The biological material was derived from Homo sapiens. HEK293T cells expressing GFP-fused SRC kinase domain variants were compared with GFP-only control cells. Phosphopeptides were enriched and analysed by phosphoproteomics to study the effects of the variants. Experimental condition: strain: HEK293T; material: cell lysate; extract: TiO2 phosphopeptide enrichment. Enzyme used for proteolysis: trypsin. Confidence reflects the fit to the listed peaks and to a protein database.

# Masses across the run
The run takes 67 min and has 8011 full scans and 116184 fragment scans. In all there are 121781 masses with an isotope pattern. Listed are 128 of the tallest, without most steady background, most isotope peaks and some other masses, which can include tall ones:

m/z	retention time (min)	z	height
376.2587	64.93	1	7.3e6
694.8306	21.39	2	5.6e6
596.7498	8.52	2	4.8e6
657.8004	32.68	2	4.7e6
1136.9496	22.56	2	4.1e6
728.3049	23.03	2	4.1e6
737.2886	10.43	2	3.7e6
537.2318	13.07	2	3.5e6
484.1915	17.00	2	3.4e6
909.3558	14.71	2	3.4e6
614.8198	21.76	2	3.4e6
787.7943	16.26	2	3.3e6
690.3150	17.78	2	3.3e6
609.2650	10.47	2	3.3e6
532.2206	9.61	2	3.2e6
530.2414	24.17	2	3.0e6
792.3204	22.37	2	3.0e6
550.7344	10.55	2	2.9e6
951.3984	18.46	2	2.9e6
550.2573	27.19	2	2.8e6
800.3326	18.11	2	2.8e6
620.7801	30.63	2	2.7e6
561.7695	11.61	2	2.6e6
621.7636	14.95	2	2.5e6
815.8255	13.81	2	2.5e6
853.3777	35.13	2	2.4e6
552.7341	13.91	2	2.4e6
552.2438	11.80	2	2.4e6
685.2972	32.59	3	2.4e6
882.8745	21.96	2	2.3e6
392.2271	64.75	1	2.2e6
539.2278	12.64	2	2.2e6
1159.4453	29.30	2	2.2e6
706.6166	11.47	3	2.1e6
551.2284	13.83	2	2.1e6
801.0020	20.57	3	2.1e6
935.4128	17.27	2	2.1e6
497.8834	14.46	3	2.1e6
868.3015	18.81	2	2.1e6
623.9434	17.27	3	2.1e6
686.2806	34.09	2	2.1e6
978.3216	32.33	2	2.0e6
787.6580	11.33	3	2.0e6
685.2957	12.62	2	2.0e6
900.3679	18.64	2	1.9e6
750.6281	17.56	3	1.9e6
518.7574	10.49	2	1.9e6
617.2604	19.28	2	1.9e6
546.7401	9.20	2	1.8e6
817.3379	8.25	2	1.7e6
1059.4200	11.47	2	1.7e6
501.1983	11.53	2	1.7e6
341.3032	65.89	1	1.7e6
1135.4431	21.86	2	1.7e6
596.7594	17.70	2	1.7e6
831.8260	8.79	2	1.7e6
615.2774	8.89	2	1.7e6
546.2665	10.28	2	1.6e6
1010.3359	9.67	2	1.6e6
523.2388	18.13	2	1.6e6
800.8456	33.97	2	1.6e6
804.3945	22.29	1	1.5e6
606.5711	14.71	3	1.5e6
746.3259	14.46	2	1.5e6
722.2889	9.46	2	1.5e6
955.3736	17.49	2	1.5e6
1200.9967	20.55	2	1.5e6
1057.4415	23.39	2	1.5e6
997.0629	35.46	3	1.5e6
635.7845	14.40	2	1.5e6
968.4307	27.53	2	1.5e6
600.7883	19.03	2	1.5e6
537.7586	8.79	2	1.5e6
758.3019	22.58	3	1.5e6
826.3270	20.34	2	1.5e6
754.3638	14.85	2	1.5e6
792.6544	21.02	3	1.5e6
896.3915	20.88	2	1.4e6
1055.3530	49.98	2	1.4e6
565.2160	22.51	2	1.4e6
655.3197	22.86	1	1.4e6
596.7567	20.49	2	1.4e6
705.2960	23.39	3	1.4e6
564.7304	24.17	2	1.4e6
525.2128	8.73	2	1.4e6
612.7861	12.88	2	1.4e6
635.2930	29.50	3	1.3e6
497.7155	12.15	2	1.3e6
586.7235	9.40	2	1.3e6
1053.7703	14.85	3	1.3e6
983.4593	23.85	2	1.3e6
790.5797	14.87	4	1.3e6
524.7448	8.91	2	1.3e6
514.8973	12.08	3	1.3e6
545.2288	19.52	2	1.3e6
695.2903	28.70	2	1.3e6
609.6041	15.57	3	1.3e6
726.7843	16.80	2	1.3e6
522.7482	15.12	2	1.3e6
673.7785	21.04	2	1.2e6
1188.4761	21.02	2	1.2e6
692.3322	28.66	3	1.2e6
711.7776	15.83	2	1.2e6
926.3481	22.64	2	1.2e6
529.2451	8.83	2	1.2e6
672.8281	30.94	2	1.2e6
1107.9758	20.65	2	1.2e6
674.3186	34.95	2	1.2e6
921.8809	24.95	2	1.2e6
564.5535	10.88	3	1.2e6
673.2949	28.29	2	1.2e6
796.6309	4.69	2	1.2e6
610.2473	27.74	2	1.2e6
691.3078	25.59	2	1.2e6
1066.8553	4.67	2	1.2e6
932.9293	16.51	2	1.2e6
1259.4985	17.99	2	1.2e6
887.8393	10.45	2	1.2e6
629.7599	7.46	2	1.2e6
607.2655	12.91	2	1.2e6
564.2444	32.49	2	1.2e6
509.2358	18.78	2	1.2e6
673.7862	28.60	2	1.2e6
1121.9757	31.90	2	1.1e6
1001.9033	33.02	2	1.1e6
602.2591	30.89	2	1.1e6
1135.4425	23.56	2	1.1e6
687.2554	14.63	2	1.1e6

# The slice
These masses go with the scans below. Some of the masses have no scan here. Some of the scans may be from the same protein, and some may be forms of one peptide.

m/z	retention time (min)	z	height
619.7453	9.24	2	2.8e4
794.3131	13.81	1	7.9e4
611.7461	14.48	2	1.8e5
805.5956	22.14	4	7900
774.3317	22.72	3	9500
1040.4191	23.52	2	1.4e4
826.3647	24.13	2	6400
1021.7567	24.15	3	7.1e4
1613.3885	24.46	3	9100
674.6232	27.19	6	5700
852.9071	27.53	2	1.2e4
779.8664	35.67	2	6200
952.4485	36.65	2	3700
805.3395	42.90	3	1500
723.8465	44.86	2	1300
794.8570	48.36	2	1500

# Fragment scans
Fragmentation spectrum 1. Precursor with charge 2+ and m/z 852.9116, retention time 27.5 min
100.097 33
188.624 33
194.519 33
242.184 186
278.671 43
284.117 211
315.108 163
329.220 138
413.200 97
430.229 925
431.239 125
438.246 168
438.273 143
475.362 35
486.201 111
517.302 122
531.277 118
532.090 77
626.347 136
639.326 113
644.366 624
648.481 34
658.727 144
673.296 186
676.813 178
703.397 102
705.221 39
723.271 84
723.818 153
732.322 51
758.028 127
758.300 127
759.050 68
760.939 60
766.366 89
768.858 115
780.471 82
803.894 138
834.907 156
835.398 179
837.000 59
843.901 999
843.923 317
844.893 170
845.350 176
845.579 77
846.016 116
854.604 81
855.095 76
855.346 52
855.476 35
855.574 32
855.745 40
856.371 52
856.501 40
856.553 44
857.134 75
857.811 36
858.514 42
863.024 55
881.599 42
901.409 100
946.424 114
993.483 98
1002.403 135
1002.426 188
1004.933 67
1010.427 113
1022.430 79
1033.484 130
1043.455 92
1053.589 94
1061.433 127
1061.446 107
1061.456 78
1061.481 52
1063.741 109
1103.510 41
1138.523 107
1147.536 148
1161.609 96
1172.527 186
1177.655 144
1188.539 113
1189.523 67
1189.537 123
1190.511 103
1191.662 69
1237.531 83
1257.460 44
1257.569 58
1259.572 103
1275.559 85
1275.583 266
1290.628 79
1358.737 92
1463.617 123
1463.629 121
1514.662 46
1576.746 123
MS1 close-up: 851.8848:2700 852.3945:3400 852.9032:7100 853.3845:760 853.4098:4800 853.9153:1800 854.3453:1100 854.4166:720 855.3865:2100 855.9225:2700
Matched peaks: 430.23 (y4) | 531.28 (y5) | 644.37 (y6) | 1002.43 (y8) | 1188.54 (y10) | 1463.63 (y13) | 732.32 (y13^2) | 1576.75 (y14) | 242.18 (b2) | 329.22 (b3) | 517.30 (b5) | 703.40 (b7) | 946.42 (b8) | 1061.46 (b9) | 1275.58 (b11) | 413.20 (y4-NH3) | 626.35 (y6-H2O) | 723.82 (y13-NH3^2) | 1043.46 (b9-H2O) | 1257.57 (b11-H2O) | 843.90 (precursor-H2O^2) | 1189.54 (y10 M+1)
Hits:
1. KLSSTSVY[Phospho]DLTPGEK - 99%
From: Bromodomain adjacent to zinc finger domain protein 1A (BAZ1A, Q9NRL2)

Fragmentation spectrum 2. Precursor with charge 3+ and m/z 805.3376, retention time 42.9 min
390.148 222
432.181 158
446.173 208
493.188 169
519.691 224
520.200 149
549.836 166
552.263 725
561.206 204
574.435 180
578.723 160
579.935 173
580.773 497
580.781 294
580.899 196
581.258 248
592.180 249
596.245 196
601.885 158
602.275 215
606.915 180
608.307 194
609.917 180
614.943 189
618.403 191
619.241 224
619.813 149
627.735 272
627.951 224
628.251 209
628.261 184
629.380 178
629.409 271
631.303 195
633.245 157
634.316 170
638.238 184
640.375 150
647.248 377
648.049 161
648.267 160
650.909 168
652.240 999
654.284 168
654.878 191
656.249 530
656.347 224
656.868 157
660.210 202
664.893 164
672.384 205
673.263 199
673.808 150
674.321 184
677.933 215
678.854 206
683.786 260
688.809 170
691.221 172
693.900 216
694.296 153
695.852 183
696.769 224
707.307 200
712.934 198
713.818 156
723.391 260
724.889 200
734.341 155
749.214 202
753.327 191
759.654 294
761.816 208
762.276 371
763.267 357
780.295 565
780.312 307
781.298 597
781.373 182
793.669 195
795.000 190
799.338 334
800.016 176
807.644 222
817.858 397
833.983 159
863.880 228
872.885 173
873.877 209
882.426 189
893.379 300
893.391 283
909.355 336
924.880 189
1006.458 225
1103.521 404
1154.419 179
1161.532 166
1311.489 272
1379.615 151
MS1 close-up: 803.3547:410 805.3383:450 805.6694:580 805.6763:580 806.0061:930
Matched peaks: 390.15 (y2) | 652.24 (y4) | 780.30 (y5) | 893.38 (y6) | 1006.46 (y7) | 1103.52 (y8) | 552.26 (y8^2) | 580.77 (y9^2) | 631.30 (y10^2) | 688.81 (y11^2) | 753.33 (y12^2) | 762.28 (b7) | 909.36 (b8) | 519.69 (b9^2) | 627.74 (b11^2) | 1311.49 (b12) | 656.25 (b12^2) | 817.86 (b15^2) | 763.27 (y5-NH3) | 446.17 (b8-H2O^2) | 647.25 (b12-H2O^2) | 872.89 (b16-H2O^2) | 799.34 (precursor-H2O^3) | 493.19 (internal TFED)
Hits:
1. GRDDC[Carbamidomethyl]GTFEDTGPLLQFDY[Phospho]K - 99%
From: Ribosomal RNA processing protein 1 homolog B (RRP1B, Q14684)

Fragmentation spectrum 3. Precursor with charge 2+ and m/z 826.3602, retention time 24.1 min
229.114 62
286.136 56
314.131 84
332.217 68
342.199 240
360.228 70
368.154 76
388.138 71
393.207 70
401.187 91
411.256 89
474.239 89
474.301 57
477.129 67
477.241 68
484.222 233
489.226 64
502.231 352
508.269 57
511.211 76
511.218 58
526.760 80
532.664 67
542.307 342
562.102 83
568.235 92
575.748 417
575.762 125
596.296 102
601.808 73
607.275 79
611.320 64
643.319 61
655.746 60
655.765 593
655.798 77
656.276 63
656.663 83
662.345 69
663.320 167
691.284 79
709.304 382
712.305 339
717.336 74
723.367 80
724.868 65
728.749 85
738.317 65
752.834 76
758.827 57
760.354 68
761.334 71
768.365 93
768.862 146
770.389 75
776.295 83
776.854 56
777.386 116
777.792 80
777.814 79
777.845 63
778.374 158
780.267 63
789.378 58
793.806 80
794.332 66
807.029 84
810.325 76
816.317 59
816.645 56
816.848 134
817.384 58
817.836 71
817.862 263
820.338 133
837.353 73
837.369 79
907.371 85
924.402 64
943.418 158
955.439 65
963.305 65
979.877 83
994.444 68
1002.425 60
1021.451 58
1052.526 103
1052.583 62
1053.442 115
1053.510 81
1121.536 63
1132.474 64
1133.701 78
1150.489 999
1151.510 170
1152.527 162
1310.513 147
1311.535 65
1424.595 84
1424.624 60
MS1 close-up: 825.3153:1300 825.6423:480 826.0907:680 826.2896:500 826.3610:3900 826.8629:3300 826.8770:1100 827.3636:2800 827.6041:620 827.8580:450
Matched peaks: 542.31 (y5) | 709.30 (y6) | 837.37 (y7) | 924.40 (y8) | 1053.44 (y9) | 1150.49 (y10) | 575.75 (y10^2) | 1310.51 (y11) | 655.77 (y11^2) | 712.31 (y12^2) | 229.11 (b2) | 342.20 (b3) | 502.23 (b4) | 943.42 (b8) | 611.32 (y6-H3PO4) | 691.28 (y6-H2O) | 820.34 (y7-NH3) | 907.37 (y8-NH3) | 1052.53 (y10-H3PO4) | 1132.47 (y10-H2O) | 526.76 (y10-H3PO4^2) | 663.32 (y12-H3PO4^2) | 752.83 (y13-H2O^2) | 484.22 (b4-H2O) | 474.24 (a4) | 777.39 (precursor-H3PO4^2) | 817.84 (precursor-NH3^2)
Hits:
1. EVLC[Carbamidomethyl]PESQS[Phospho]PNGVR - 99%
From: Ribosomal RNA processing protein 1 homolog B (RRP1B, Q14684)

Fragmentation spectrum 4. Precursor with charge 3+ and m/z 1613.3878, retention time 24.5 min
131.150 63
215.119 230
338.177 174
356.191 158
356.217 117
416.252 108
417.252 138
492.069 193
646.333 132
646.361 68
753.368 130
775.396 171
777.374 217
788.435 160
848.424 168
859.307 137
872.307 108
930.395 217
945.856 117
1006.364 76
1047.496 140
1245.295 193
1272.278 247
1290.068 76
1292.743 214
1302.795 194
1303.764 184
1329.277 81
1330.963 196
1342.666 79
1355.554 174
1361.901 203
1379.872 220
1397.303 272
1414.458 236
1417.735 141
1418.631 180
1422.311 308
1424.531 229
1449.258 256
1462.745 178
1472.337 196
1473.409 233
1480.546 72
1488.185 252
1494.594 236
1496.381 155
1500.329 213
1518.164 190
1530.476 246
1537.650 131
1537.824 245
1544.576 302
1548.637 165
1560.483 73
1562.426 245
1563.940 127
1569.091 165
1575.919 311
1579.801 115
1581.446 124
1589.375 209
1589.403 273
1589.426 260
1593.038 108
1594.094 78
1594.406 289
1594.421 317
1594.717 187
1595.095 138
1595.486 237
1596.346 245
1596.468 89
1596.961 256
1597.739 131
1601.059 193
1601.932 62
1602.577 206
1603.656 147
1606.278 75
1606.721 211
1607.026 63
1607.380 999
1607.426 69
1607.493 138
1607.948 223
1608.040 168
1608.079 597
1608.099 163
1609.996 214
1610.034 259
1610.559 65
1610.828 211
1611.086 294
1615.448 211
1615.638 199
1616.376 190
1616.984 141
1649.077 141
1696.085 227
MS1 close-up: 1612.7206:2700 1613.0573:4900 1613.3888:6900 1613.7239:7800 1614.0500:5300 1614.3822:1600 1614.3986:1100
Matched peaks: none made
Hits: no reliable match

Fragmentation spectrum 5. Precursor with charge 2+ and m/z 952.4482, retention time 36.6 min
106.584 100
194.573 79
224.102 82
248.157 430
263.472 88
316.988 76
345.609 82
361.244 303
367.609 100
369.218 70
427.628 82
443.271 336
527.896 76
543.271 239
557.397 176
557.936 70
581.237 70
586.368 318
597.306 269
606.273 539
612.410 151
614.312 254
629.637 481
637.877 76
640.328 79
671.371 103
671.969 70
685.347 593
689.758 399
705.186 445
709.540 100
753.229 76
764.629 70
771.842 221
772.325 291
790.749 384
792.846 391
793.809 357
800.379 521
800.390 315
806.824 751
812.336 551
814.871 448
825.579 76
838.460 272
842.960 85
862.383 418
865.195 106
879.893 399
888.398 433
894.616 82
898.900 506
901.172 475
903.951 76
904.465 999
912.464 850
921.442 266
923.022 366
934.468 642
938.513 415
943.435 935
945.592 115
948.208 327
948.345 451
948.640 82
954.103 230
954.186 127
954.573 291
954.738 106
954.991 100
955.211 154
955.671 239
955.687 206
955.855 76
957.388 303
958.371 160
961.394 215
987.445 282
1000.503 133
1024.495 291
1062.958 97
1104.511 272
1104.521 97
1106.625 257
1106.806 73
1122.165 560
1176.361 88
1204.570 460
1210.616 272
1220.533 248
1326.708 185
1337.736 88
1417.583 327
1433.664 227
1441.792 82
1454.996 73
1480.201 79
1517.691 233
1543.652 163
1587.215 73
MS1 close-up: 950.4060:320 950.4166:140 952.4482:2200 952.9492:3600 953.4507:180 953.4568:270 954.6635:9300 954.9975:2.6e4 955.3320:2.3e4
Matched peaks: 248.16 (y2) | 361.24 (y3) | 1104.51 (y8) | 1517.69 (y12) | 888.40 (y14^2) | 614.31 (b5) | 685.35 (b6) | 800.38 (b7) | 1543.65 (b12) | 772.33 (b12^2) | 814.87 (y13-H2O^2) | 879.89 (y14-NH3^2) | 943.44 (precursor-H2O^2)
Hits:
1. KEENLADWY[Phospho]SQVITK - 98%
From: Bifunctional glutamate/proline--tRNA ligase (EPRS1, P07814)

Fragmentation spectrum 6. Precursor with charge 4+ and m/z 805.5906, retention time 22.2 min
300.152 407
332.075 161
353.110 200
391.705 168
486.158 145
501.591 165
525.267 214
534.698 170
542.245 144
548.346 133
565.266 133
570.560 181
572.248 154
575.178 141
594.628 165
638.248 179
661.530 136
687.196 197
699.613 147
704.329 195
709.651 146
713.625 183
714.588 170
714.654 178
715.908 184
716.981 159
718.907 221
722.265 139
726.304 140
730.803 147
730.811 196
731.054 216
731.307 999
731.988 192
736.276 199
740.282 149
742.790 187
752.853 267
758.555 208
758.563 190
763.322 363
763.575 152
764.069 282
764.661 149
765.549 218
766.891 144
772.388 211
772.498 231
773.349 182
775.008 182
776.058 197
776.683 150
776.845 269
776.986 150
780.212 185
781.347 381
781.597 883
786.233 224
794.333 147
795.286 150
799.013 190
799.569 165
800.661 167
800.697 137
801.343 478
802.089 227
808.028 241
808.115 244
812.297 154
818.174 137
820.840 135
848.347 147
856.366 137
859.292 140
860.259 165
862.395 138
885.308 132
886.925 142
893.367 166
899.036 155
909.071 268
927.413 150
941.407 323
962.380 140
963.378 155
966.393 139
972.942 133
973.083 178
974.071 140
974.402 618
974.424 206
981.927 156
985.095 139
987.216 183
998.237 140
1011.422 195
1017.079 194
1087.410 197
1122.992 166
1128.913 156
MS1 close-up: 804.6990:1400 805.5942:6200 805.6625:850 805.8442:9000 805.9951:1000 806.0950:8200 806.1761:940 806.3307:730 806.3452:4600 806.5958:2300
Matched peaks: 391.71 (y6^2) | 862.40 (y15^2) | 899.04 (y24^3) | 974.07 (y27^3) | 730.80 (y27^4) | 1017.08 (y28^3) | 300.15 (b3) | 525.27 (b6) | 781.35 (y13-H2O^2) | 1011.42 (y18-NH3^2) | 801.34 (precursor-NH3^4) | 731.05 (y27^4 M+1)
Hits:
1. VAEPGAEATS[Phospho]STGEESGS[Phospho]EHPPAVPMHNKR - 5%
2. VAEPGAEATSS[Phospho]TGEESGS[Phospho]EHPPAVPMHNKR - 5%
3. VAEPGAEATS[Phospho]STGEES[Phospho]GSEHPPAVPMHNKR - 5%
4. VAEPGAEATSS[Phospho]TGEES[Phospho]GSEHPPAVPMHNKR - 5%
The peaks do not settle the modification site.
From: Ribosomal RNA processing protein 1 homolog B (RRP1B, Q14684), if the peptide is right

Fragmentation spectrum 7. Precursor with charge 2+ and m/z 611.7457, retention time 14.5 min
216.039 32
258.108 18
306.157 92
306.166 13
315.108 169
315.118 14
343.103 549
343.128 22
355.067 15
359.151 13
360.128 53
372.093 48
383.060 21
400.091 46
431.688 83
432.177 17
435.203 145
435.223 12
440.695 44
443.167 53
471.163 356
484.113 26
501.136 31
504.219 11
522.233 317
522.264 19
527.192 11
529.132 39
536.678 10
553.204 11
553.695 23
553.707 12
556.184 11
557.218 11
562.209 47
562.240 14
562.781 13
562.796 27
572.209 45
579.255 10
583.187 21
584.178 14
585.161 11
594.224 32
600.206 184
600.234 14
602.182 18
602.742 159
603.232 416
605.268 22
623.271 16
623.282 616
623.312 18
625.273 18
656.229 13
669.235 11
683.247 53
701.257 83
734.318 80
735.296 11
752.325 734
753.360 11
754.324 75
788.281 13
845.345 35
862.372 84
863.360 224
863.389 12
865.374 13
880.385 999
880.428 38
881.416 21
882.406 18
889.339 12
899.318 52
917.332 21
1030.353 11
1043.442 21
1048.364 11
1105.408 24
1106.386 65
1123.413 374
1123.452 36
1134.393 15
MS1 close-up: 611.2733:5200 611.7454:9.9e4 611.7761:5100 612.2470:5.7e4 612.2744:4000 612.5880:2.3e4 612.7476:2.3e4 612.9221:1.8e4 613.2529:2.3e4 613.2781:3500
Matched peaks: 306.16 (y2) | 435.20 (y3) | 522.23 (y4) | 623.28 (y5) | 752.33 (y6) | 880.39 (y7) | 440.70 (y7^2) | 1123.41 (y8) | 562.21 (y8^2) | 343.10 (b2) | 471.16 (b3) | 600.21 (b4) | 701.26 (b5) | 788.28 (b6) | 917.33 (b7) | 1048.36 (b8) | 504.22 (y4-H2O) | 605.27 (y5-H2O) | 734.32 (y6-H2O) | 735.30 (y6-NH3) | 862.37 (y7-H2O) | 863.36 (y7-NH3) | 431.69 (y7-H2O^2) | 432.18 (y7-NH3^2) | 1105.41 (y8-H2O) | 1106.39 (y8-NH3) | 553.20 (y8-H2O^2) | 553.70 (y8-NH3^2) | 683.25 (b5-H2O) | 899.32 (b7-H2O) | 1030.35 (b8-H2O) | 315.11 (a2) | 443.17 (a3) | 572.21 (a4) | 889.34 (a7) | 602.74 (precursor-H2O^2) | 603.23 (precursor-NH3^2) | 258.11 (internal QE) | 372.09 (internal Y[Phospho]Q) | 501.14 (internal Y[Phospho]QE) | 602.18 (internal Y[Phospho]QET) | 553.71 (y8-H2O^2 M+1)
Hits:
1. VY[Phospho]QETSEMR - 99%
From: Myeloid leukemia factor 2 (MLF2, Q15773)

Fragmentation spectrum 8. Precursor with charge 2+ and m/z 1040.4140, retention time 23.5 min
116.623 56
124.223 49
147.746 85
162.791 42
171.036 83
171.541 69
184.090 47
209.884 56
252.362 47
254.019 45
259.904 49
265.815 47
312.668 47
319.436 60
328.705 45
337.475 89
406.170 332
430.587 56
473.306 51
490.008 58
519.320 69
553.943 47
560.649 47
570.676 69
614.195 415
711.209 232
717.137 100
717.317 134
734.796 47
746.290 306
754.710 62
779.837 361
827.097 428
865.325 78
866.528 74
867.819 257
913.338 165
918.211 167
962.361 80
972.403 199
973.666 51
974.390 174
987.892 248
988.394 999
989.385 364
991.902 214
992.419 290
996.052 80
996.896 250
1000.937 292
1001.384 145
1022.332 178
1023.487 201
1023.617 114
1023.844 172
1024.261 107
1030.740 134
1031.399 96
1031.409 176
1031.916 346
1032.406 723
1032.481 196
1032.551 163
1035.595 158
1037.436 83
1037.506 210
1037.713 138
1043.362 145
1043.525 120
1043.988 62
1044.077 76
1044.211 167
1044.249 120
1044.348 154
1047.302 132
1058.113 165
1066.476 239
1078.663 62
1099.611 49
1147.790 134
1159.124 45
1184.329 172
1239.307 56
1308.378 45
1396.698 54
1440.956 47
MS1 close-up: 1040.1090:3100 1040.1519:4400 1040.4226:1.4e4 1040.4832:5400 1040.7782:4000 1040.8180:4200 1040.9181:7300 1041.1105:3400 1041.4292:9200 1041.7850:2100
Matched peaks: 406.17 (y3) | 746.29 (b6) | 962.36 (b8) | 987.89 (b16^2) | 1031.41 (precursor-H2O^2) | 1031.92 (precursor-NH3^2)
Hits:
1. EESRDEESPY[Phospho]ATSLYHS - 55%
2. EESRDEES[Phospho]PYATSLYHS - 15%
3. EESRDEESPYATS[Phospho]LYHS - 10%
4. EESRDEESPYAT[Phospho]SLYHS - 5%
The peaks do not settle the modification site.
From: LysM and putative peptidoglycan-binding domain-containing protein 2 (LYSMD2, Q8IV50)

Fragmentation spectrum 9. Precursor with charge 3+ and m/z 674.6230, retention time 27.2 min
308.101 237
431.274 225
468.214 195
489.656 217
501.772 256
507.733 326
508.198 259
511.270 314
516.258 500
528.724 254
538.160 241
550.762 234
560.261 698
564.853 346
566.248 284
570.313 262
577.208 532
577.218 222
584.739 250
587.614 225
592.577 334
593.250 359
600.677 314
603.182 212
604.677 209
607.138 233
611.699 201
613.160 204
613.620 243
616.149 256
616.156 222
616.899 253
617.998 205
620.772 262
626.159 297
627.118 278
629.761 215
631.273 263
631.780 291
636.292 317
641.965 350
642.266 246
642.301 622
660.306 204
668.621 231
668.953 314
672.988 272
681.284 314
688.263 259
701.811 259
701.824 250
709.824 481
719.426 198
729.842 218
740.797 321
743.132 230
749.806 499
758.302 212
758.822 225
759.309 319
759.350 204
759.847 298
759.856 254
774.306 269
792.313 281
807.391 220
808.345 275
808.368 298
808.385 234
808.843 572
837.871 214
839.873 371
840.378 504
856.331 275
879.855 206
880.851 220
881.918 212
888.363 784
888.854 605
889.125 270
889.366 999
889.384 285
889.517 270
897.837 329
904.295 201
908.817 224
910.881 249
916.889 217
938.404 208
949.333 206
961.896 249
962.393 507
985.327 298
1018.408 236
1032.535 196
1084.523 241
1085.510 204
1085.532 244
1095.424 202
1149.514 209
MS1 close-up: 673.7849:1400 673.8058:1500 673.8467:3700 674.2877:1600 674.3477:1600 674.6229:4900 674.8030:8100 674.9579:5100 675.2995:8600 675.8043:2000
Matched peaks: 431.27 (y3) | 507.73 (y8^2) | 629.76 (y10^2) | 758.82 (y12^2) | 808.35 (y13^2) | 888.36 (y14^2) | 592.58 (y14^3) | 961.90 (y15^2) | 1095.42 (b9) | 516.26 (y9-H3PO4^2) | 620.77 (y10-H2O^2) | 709.82 (y12-H3PO4^2) | 749.81 (y12-H2O^2) | 759.35 (y13-H3PO4^2) | 879.86 (y14-NH3^2) | 641.97 (precursor-H3PO4^3) | 668.62 (precursor-H2O^3) | 668.95 (precursor-NH3^3) | 642.30 (precursor-H3PO4^3 M+1) | 759.85 (y13-H3PO4^2 M+1) | 759.86 (y13-H3PO4^2 M+1) | 962.39 (y15^2 M+1)
Hits:
1. VFC[Carbamidomethyl]VEEEDSES[Phospho]SLQKR - 35%
2. VFC[Carbamidomethyl]VEEEDS[Phospho]ESSLQKR - 30%
3. VFC[Carbamidomethyl]VEEEDSESS[Phospho]LQKR - 30%
The peaks do not settle the modification site.
From: Ribosomal RNA processing protein 1 homolog B (RRP1B, Q14684)

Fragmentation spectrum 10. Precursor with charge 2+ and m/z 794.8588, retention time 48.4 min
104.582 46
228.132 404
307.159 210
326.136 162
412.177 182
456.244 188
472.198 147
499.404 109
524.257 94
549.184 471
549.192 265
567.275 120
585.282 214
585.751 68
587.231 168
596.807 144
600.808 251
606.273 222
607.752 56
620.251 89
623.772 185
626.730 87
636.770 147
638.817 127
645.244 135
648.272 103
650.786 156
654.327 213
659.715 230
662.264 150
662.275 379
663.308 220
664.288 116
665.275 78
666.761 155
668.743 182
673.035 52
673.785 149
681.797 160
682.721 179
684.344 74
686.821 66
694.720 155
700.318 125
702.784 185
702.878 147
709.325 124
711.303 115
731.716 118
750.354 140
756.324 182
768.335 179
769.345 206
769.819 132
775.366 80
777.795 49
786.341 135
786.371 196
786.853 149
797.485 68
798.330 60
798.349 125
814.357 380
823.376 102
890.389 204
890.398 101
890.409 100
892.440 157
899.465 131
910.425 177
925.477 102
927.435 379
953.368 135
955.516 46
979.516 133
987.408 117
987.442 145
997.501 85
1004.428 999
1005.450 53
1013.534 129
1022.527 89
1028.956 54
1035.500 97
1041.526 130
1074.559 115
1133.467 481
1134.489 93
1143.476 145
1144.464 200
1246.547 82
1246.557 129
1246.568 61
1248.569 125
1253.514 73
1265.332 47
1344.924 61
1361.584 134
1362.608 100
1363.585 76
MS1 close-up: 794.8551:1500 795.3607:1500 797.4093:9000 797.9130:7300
Matched peaks: 549.19 (y3) | 662.28 (y4) | 775.37 (y5) | 890.39 (y6) | 1004.43 (y7) | 1133.47 (y8) | 1246.56 (y9) | 623.77 (y9^2) | 1361.58 (y10) | 228.13 (b2) | 456.24 (b4) | 585.28 (b5) | 814.36 (b7) | 927.44 (b8) | 645.24 (y4-NH3) | 987.41 (y7-NH3) | 326.14 (b3-NH3) | 567.28 (b5-H2O) | 910.43 (b8-NH3) | 1022.53 (b9-H2O) | 786.34 (precursor-NH3^2)
Hits:
1. NLDLENDILY[Phospho]MR - 99%
From: Centrosomal protein of 290 kDa (CEP290, O15078)

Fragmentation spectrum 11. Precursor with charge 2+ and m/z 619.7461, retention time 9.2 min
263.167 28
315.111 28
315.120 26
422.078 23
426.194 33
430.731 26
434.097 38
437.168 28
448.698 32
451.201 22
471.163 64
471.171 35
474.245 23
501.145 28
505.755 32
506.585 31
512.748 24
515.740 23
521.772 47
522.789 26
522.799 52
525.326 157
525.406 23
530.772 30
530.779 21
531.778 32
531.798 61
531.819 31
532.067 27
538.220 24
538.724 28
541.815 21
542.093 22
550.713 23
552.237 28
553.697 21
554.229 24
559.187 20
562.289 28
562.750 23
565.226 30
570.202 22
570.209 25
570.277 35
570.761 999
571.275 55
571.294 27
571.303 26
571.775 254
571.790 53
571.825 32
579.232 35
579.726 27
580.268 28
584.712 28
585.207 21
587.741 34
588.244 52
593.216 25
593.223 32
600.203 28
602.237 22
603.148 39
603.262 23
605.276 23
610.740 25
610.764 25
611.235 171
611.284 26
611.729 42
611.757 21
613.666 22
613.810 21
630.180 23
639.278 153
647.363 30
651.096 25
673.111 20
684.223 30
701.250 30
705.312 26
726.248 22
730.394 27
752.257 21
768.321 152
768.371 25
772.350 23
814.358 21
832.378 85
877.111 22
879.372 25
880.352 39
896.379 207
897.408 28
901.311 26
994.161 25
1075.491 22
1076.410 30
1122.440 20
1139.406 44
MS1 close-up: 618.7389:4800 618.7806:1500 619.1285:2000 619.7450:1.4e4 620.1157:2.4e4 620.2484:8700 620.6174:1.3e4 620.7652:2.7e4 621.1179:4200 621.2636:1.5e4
Compared with scan 7, the neutral mass is about 16.00 Da heavier. The peaks in common include that scan's b3, b4 and b5. Shifted by that mass, divided by the ion's charge: scan 7's y3 to 451.20, y5 to 639.28, y6 to 768.32, y7 to 896.38, y7^2 to 448.70.
Matched peaks: 451.20 (y3) | 538.22 (y4) | 639.28 (y5) | 768.32 (y6) | 896.38 (y7) | 448.70 (y7^2) | 1139.41 (y8) | 570.21 (y8^2) | 471.16 (b3) | 600.20 (b4) | 701.25 (b5) | 832.38 (y7-CH4SO) | 684.22 (b5-NH3) | 315.11 (a2) | 570.76 (precursor-H3PO4^2) | 587.74 (precursor-CH4SO^2) | 610.74 (precursor-H2O^2) | 611.24 (precursor-NH3^2)
Hits:
1. VY[Phospho]QETSEM[Oxidation]R - 99%
From: Myeloid leukemia factor 2 (MLF2, Q15773)

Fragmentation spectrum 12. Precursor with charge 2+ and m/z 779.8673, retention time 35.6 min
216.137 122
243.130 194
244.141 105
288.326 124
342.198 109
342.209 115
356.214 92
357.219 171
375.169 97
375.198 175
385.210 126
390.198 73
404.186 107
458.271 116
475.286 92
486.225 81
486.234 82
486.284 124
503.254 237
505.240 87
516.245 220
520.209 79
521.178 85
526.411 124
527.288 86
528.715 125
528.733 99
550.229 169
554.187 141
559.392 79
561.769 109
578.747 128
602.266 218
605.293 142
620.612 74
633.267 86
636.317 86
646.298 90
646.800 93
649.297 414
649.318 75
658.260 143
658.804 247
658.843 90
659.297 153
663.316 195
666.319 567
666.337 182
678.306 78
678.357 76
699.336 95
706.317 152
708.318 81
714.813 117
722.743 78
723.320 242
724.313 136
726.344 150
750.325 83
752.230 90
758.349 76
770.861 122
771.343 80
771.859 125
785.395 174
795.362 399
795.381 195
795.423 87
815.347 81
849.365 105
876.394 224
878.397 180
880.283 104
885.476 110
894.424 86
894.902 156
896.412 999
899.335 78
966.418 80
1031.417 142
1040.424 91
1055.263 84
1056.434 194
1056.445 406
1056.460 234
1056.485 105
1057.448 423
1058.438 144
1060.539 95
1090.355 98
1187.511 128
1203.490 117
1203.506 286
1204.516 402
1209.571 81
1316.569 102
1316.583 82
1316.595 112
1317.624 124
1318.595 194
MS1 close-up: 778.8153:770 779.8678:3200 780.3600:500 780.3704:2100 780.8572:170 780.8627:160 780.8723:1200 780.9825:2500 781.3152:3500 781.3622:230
Matched peaks: 375.20 (y3) | 503.25 (y4) | 666.32 (y5) | 795.36 (y6) | 896.41 (y7) | 1056.45 (y8) | 528.72 (y8^2) | 1203.51 (y9) | 602.27 (y9^2) | 1316.60 (y10) | 658.80 (y10^2) | 723.32 (y11^2) | 243.13 (b2) | 356.21 (b3) | 663.32 (b5) | 1056.46 (b8) | 486.23 (y4-NH3) | 649.30 (y5-NH3) | 878.40 (y7-H2O) | 520.21 (y8-NH3^2) | 714.81 (y11-NH3^2) | 770.86 (precursor-H2O^2) | 771.34 (precursor-NH3^2) | 390.20 (internal ELF) | 550.23 (internal ELFC[Carbamidomethyl]) | 554.19 (internal C[Carbamidomethyl]TEY) | 1057.45 (y8 M+1) | 1204.52 (y9 M+1)
Hits:
1. IELFC[Carbamidomethyl]TEYQNNK - 99%
From: COMM domain-containing protein 3 (COMMD3, Q9UBI1)

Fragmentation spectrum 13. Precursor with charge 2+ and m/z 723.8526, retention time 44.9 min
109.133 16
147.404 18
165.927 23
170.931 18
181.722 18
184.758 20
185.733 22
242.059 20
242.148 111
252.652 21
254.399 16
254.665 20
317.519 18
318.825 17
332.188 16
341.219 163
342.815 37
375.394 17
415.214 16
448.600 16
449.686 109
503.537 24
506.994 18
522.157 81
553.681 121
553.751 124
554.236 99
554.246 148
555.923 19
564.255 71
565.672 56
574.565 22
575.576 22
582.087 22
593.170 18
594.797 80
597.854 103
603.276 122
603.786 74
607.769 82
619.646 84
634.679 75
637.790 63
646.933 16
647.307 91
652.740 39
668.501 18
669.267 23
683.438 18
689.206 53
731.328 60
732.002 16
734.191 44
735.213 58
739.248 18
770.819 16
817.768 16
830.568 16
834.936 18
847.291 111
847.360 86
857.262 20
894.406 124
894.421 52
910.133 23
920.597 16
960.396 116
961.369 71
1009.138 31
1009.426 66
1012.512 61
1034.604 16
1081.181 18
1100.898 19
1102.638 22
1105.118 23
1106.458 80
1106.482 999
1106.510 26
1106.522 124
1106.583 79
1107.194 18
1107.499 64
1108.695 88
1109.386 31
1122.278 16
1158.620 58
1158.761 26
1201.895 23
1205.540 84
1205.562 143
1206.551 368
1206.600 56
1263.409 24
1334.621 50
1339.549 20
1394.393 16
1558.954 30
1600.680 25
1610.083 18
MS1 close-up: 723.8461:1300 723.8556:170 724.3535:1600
Matched peaks: 731.33 (y5) | 894.41 (y6) | 1009.43 (y7) | 1106.48 (y8) | 553.75 (y8^2) | 1205.54 (y9) | 603.28 (y9^2) | 242.15 (b2) | 341.22 (b3) | 847.29 (internal PDYY[Phospho]DI)
Hits:
1. IQVPDYY[Phospho]DIIK - 95%
2. IQVPDY[Phospho]YDIIK - 5%
The peaks do not settle the modification site.
From: Bromodomain adjacent to zinc finger domain protein 1A (BAZ1A, Q9NRL2)

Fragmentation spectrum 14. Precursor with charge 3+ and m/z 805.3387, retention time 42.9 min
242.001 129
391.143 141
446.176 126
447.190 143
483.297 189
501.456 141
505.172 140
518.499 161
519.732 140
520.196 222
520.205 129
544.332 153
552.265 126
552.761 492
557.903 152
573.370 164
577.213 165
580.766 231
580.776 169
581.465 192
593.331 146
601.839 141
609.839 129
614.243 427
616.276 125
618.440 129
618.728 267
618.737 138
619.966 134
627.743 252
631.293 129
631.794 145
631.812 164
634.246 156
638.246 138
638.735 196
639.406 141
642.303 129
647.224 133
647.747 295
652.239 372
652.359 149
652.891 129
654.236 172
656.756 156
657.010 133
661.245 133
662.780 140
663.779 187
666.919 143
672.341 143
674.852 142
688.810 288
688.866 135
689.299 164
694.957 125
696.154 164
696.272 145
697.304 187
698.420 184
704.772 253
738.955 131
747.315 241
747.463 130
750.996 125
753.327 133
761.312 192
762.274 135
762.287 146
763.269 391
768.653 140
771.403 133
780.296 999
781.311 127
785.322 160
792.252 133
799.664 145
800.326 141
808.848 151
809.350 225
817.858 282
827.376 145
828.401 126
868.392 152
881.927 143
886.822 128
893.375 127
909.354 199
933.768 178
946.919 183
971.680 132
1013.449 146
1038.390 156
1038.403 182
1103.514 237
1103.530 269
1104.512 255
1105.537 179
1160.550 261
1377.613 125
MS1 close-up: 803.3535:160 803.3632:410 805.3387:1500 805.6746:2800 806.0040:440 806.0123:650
Same precursor as scan 2 and at about the same time. Shared peaks include that scan's y5, y6, y8, y8^2, y9^2, y10^2, y11^2 and y12^2.
Matched peaks: 505.17 (y3) | 652.24 (y4) | 780.30 (y5) | 893.38 (y6) | 447.19 (y6^2) | 1103.51 (y8) | 552.27 (y8^2) | 1160.55 (y9) | 580.78 (y9^2) | 631.29 (y10^2) | 688.81 (y11^2) | 753.33 (y12^2) | 661.25 (b6) | 762.29 (b7) | 909.35 (b8) | 1038.39 (b9) | 577.21 (b10^2) | 627.74 (b11^2) | 704.77 (b13^2) | 761.31 (b14^2) | 817.86 (b15^2) | 763.27 (y5-NH3) | 868.39 (y14-H2O^2) | 446.18 (b8-H2O^2) | 618.74 (b11-H2O^2) | 647.75 (b12-NH3^2) | 696.27 (b13-NH3^2) | 808.85 (b15-H2O^2) | 809.35 (b15-NH3^2) | 946.92 (b17-NH3^2) | 799.66 (precursor-NH3^3) | 631.79 (y10^2 M+1) | 1104.51 (y8 M+1)
Hits:
1. GRDDC[Carbamidomethyl]GTFEDTGPLLQFDY[Phospho]K - 99%
From: Ribosomal RNA processing protein 1 homolog B (RRP1B, Q14684)

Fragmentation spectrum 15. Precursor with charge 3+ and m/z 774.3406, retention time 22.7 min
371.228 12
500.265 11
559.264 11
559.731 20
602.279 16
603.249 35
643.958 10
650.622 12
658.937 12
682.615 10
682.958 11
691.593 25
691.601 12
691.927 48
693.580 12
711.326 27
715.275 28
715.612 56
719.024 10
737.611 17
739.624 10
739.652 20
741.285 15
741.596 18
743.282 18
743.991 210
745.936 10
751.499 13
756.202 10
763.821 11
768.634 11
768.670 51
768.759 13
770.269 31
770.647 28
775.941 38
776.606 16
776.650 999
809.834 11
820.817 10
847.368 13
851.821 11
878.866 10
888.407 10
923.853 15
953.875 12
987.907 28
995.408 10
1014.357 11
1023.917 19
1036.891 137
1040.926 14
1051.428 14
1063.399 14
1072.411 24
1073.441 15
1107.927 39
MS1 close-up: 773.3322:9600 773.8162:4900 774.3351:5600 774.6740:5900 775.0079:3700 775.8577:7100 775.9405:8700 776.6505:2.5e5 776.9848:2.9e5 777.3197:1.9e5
Matched peaks: 559.73 (y9^2) | 603.25 (y10^2) | 371.23 (b3) | 500.27 (b4) | 602.28 (b10^2) | 768.67 (precursor-NH3^3)
Hits:
1. LKEESRDEESPY[Phospho]ATSLYHS - 30%
2. LKEESRDEESPYATSLY[Phospho]HS - 15%
3. LKEESRDEESPYATS[Phospho]LYHS - 5%
The peaks do not settle the modification site.
From: LysM and putative peptidoglycan-binding domain-containing protein 2 (LYSMD2, Q8IV50), if the peptide is right

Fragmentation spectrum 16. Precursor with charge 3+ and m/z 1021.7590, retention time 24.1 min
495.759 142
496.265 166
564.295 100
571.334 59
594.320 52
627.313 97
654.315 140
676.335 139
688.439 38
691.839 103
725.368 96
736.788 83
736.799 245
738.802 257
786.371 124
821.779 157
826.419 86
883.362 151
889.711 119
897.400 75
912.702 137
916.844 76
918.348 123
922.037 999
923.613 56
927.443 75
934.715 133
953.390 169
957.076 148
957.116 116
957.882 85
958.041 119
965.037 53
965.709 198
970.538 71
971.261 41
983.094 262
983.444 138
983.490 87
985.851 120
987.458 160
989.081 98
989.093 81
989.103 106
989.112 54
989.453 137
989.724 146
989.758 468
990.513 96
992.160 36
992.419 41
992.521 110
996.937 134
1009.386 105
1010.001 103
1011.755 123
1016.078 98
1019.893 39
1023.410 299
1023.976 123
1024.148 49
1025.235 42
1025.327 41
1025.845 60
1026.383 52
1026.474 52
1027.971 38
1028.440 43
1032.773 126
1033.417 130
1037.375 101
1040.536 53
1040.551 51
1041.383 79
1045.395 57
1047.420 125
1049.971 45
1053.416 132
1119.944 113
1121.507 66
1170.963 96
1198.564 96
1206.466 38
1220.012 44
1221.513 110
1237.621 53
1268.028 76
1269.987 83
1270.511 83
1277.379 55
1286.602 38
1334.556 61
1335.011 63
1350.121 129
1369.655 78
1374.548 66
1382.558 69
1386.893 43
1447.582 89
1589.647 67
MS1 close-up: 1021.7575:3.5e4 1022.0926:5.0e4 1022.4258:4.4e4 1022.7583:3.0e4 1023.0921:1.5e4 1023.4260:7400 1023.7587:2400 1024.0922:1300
Matched peaks: 725.37 (y6) | 990.51 (y9) | 495.76 (y9^2) | 564.30 (y10^2) | 992.42 (y18^2) | 1269.99 (y23^2) | 1382.56 (y26^2) | 922.04 (y26^3) | 654.32 (b7) | 1037.38 (b20^2) | 691.84 (y13-H3PO4^2) | 989.09 (precursor-H3PO4^3) | 1016.08 (precursor-NH3^3) | 496.27 (y9^2 M+1)
Hits:
1. VAEPGAEATSS[Phospho]TGEESGS[Phospho]EHPPAVPMHNK - 25%
2. VAEPGAEATS[Phospho]STGEESGS[Phospho]EHPPAVPMHNK - 20%
3. VAEPGAEAT[Phospho]SSTGEESGS[Phospho]EHPPAVPMHNK - 15%
4. VAEPGAEATSSTGEES[Phospho]GS[Phospho]EHPPAVPMHNK - 10%
The peaks do not settle the modification site.
From: Ribosomal RNA processing protein 1 homolog B (RRP1B, Q14684), if the peptide is right

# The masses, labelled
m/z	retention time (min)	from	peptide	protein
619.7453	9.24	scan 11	VY[Phospho]QETSEM[Oxidation]R	MLF2
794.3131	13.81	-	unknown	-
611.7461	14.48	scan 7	VY[Phospho]QETSEMR	MLF2
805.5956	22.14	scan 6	VAEPGAEATS[Phospho]STGEESGS[Phospho]EHPPAVPMHNKR (only a guess)	RRP1B, if the peptide is right
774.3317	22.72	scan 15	LKEESRDEESPY[Phospho]ATSLYHS (only a guess)	LYSMD2, if the peptide is right
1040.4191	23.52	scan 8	EESRDEESPY[Phospho]ATSLYHS (site uncertain)	LYSMD2
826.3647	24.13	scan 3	EVLC[Carbamidomethyl]PESQS[Phospho]PNGVR	RRP1B
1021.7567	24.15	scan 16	VAEPGAEATSS[Phospho]TGEESGS[Phospho]EHPPAVPMHNK (only a guess)	RRP1B, if the peptide is right
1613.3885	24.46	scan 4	unknown	-
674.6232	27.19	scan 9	VFC[Carbamidomethyl]VEEEDSES[Phospho]SLQKR (site uncertain)	RRP1B
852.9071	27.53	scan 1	KLSSTSVY[Phospho]DLTPGEK	BAZ1A
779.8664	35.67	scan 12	IELFC[Carbamidomethyl]TEYQNNK	COMMD3
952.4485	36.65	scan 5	KEENLADWY[Phospho]SQVITK	EPRS1
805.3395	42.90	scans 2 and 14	GRDDC[Carbamidomethyl]GTFEDTGPLLQFDY[Phospho]K	RRP1B
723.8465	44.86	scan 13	IQVPDYY[Phospho]DIIK (site uncertain)	BAZ1A
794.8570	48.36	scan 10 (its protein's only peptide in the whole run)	NLDLENDILY[Phospho]MR	CEP290 (rests on one peptide)

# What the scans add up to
- Scans 1 and 13: 2 peptides of Bromodomain adjacent to zinc finger domain protein 1A (BAZ1A, Q9NRL2). These scans cover residues 599-613 and 1461-1471 of its 1556 residues.
- Scans 2, 3, 9 and 14: 3 peptides of Ribosomal RNA processing protein 1 homolog B (RRP1B, Q14684). These scans cover residues 152-165, 282-301 and 384-399 of its 758 residues. Scans 6 and 16 may belong here too.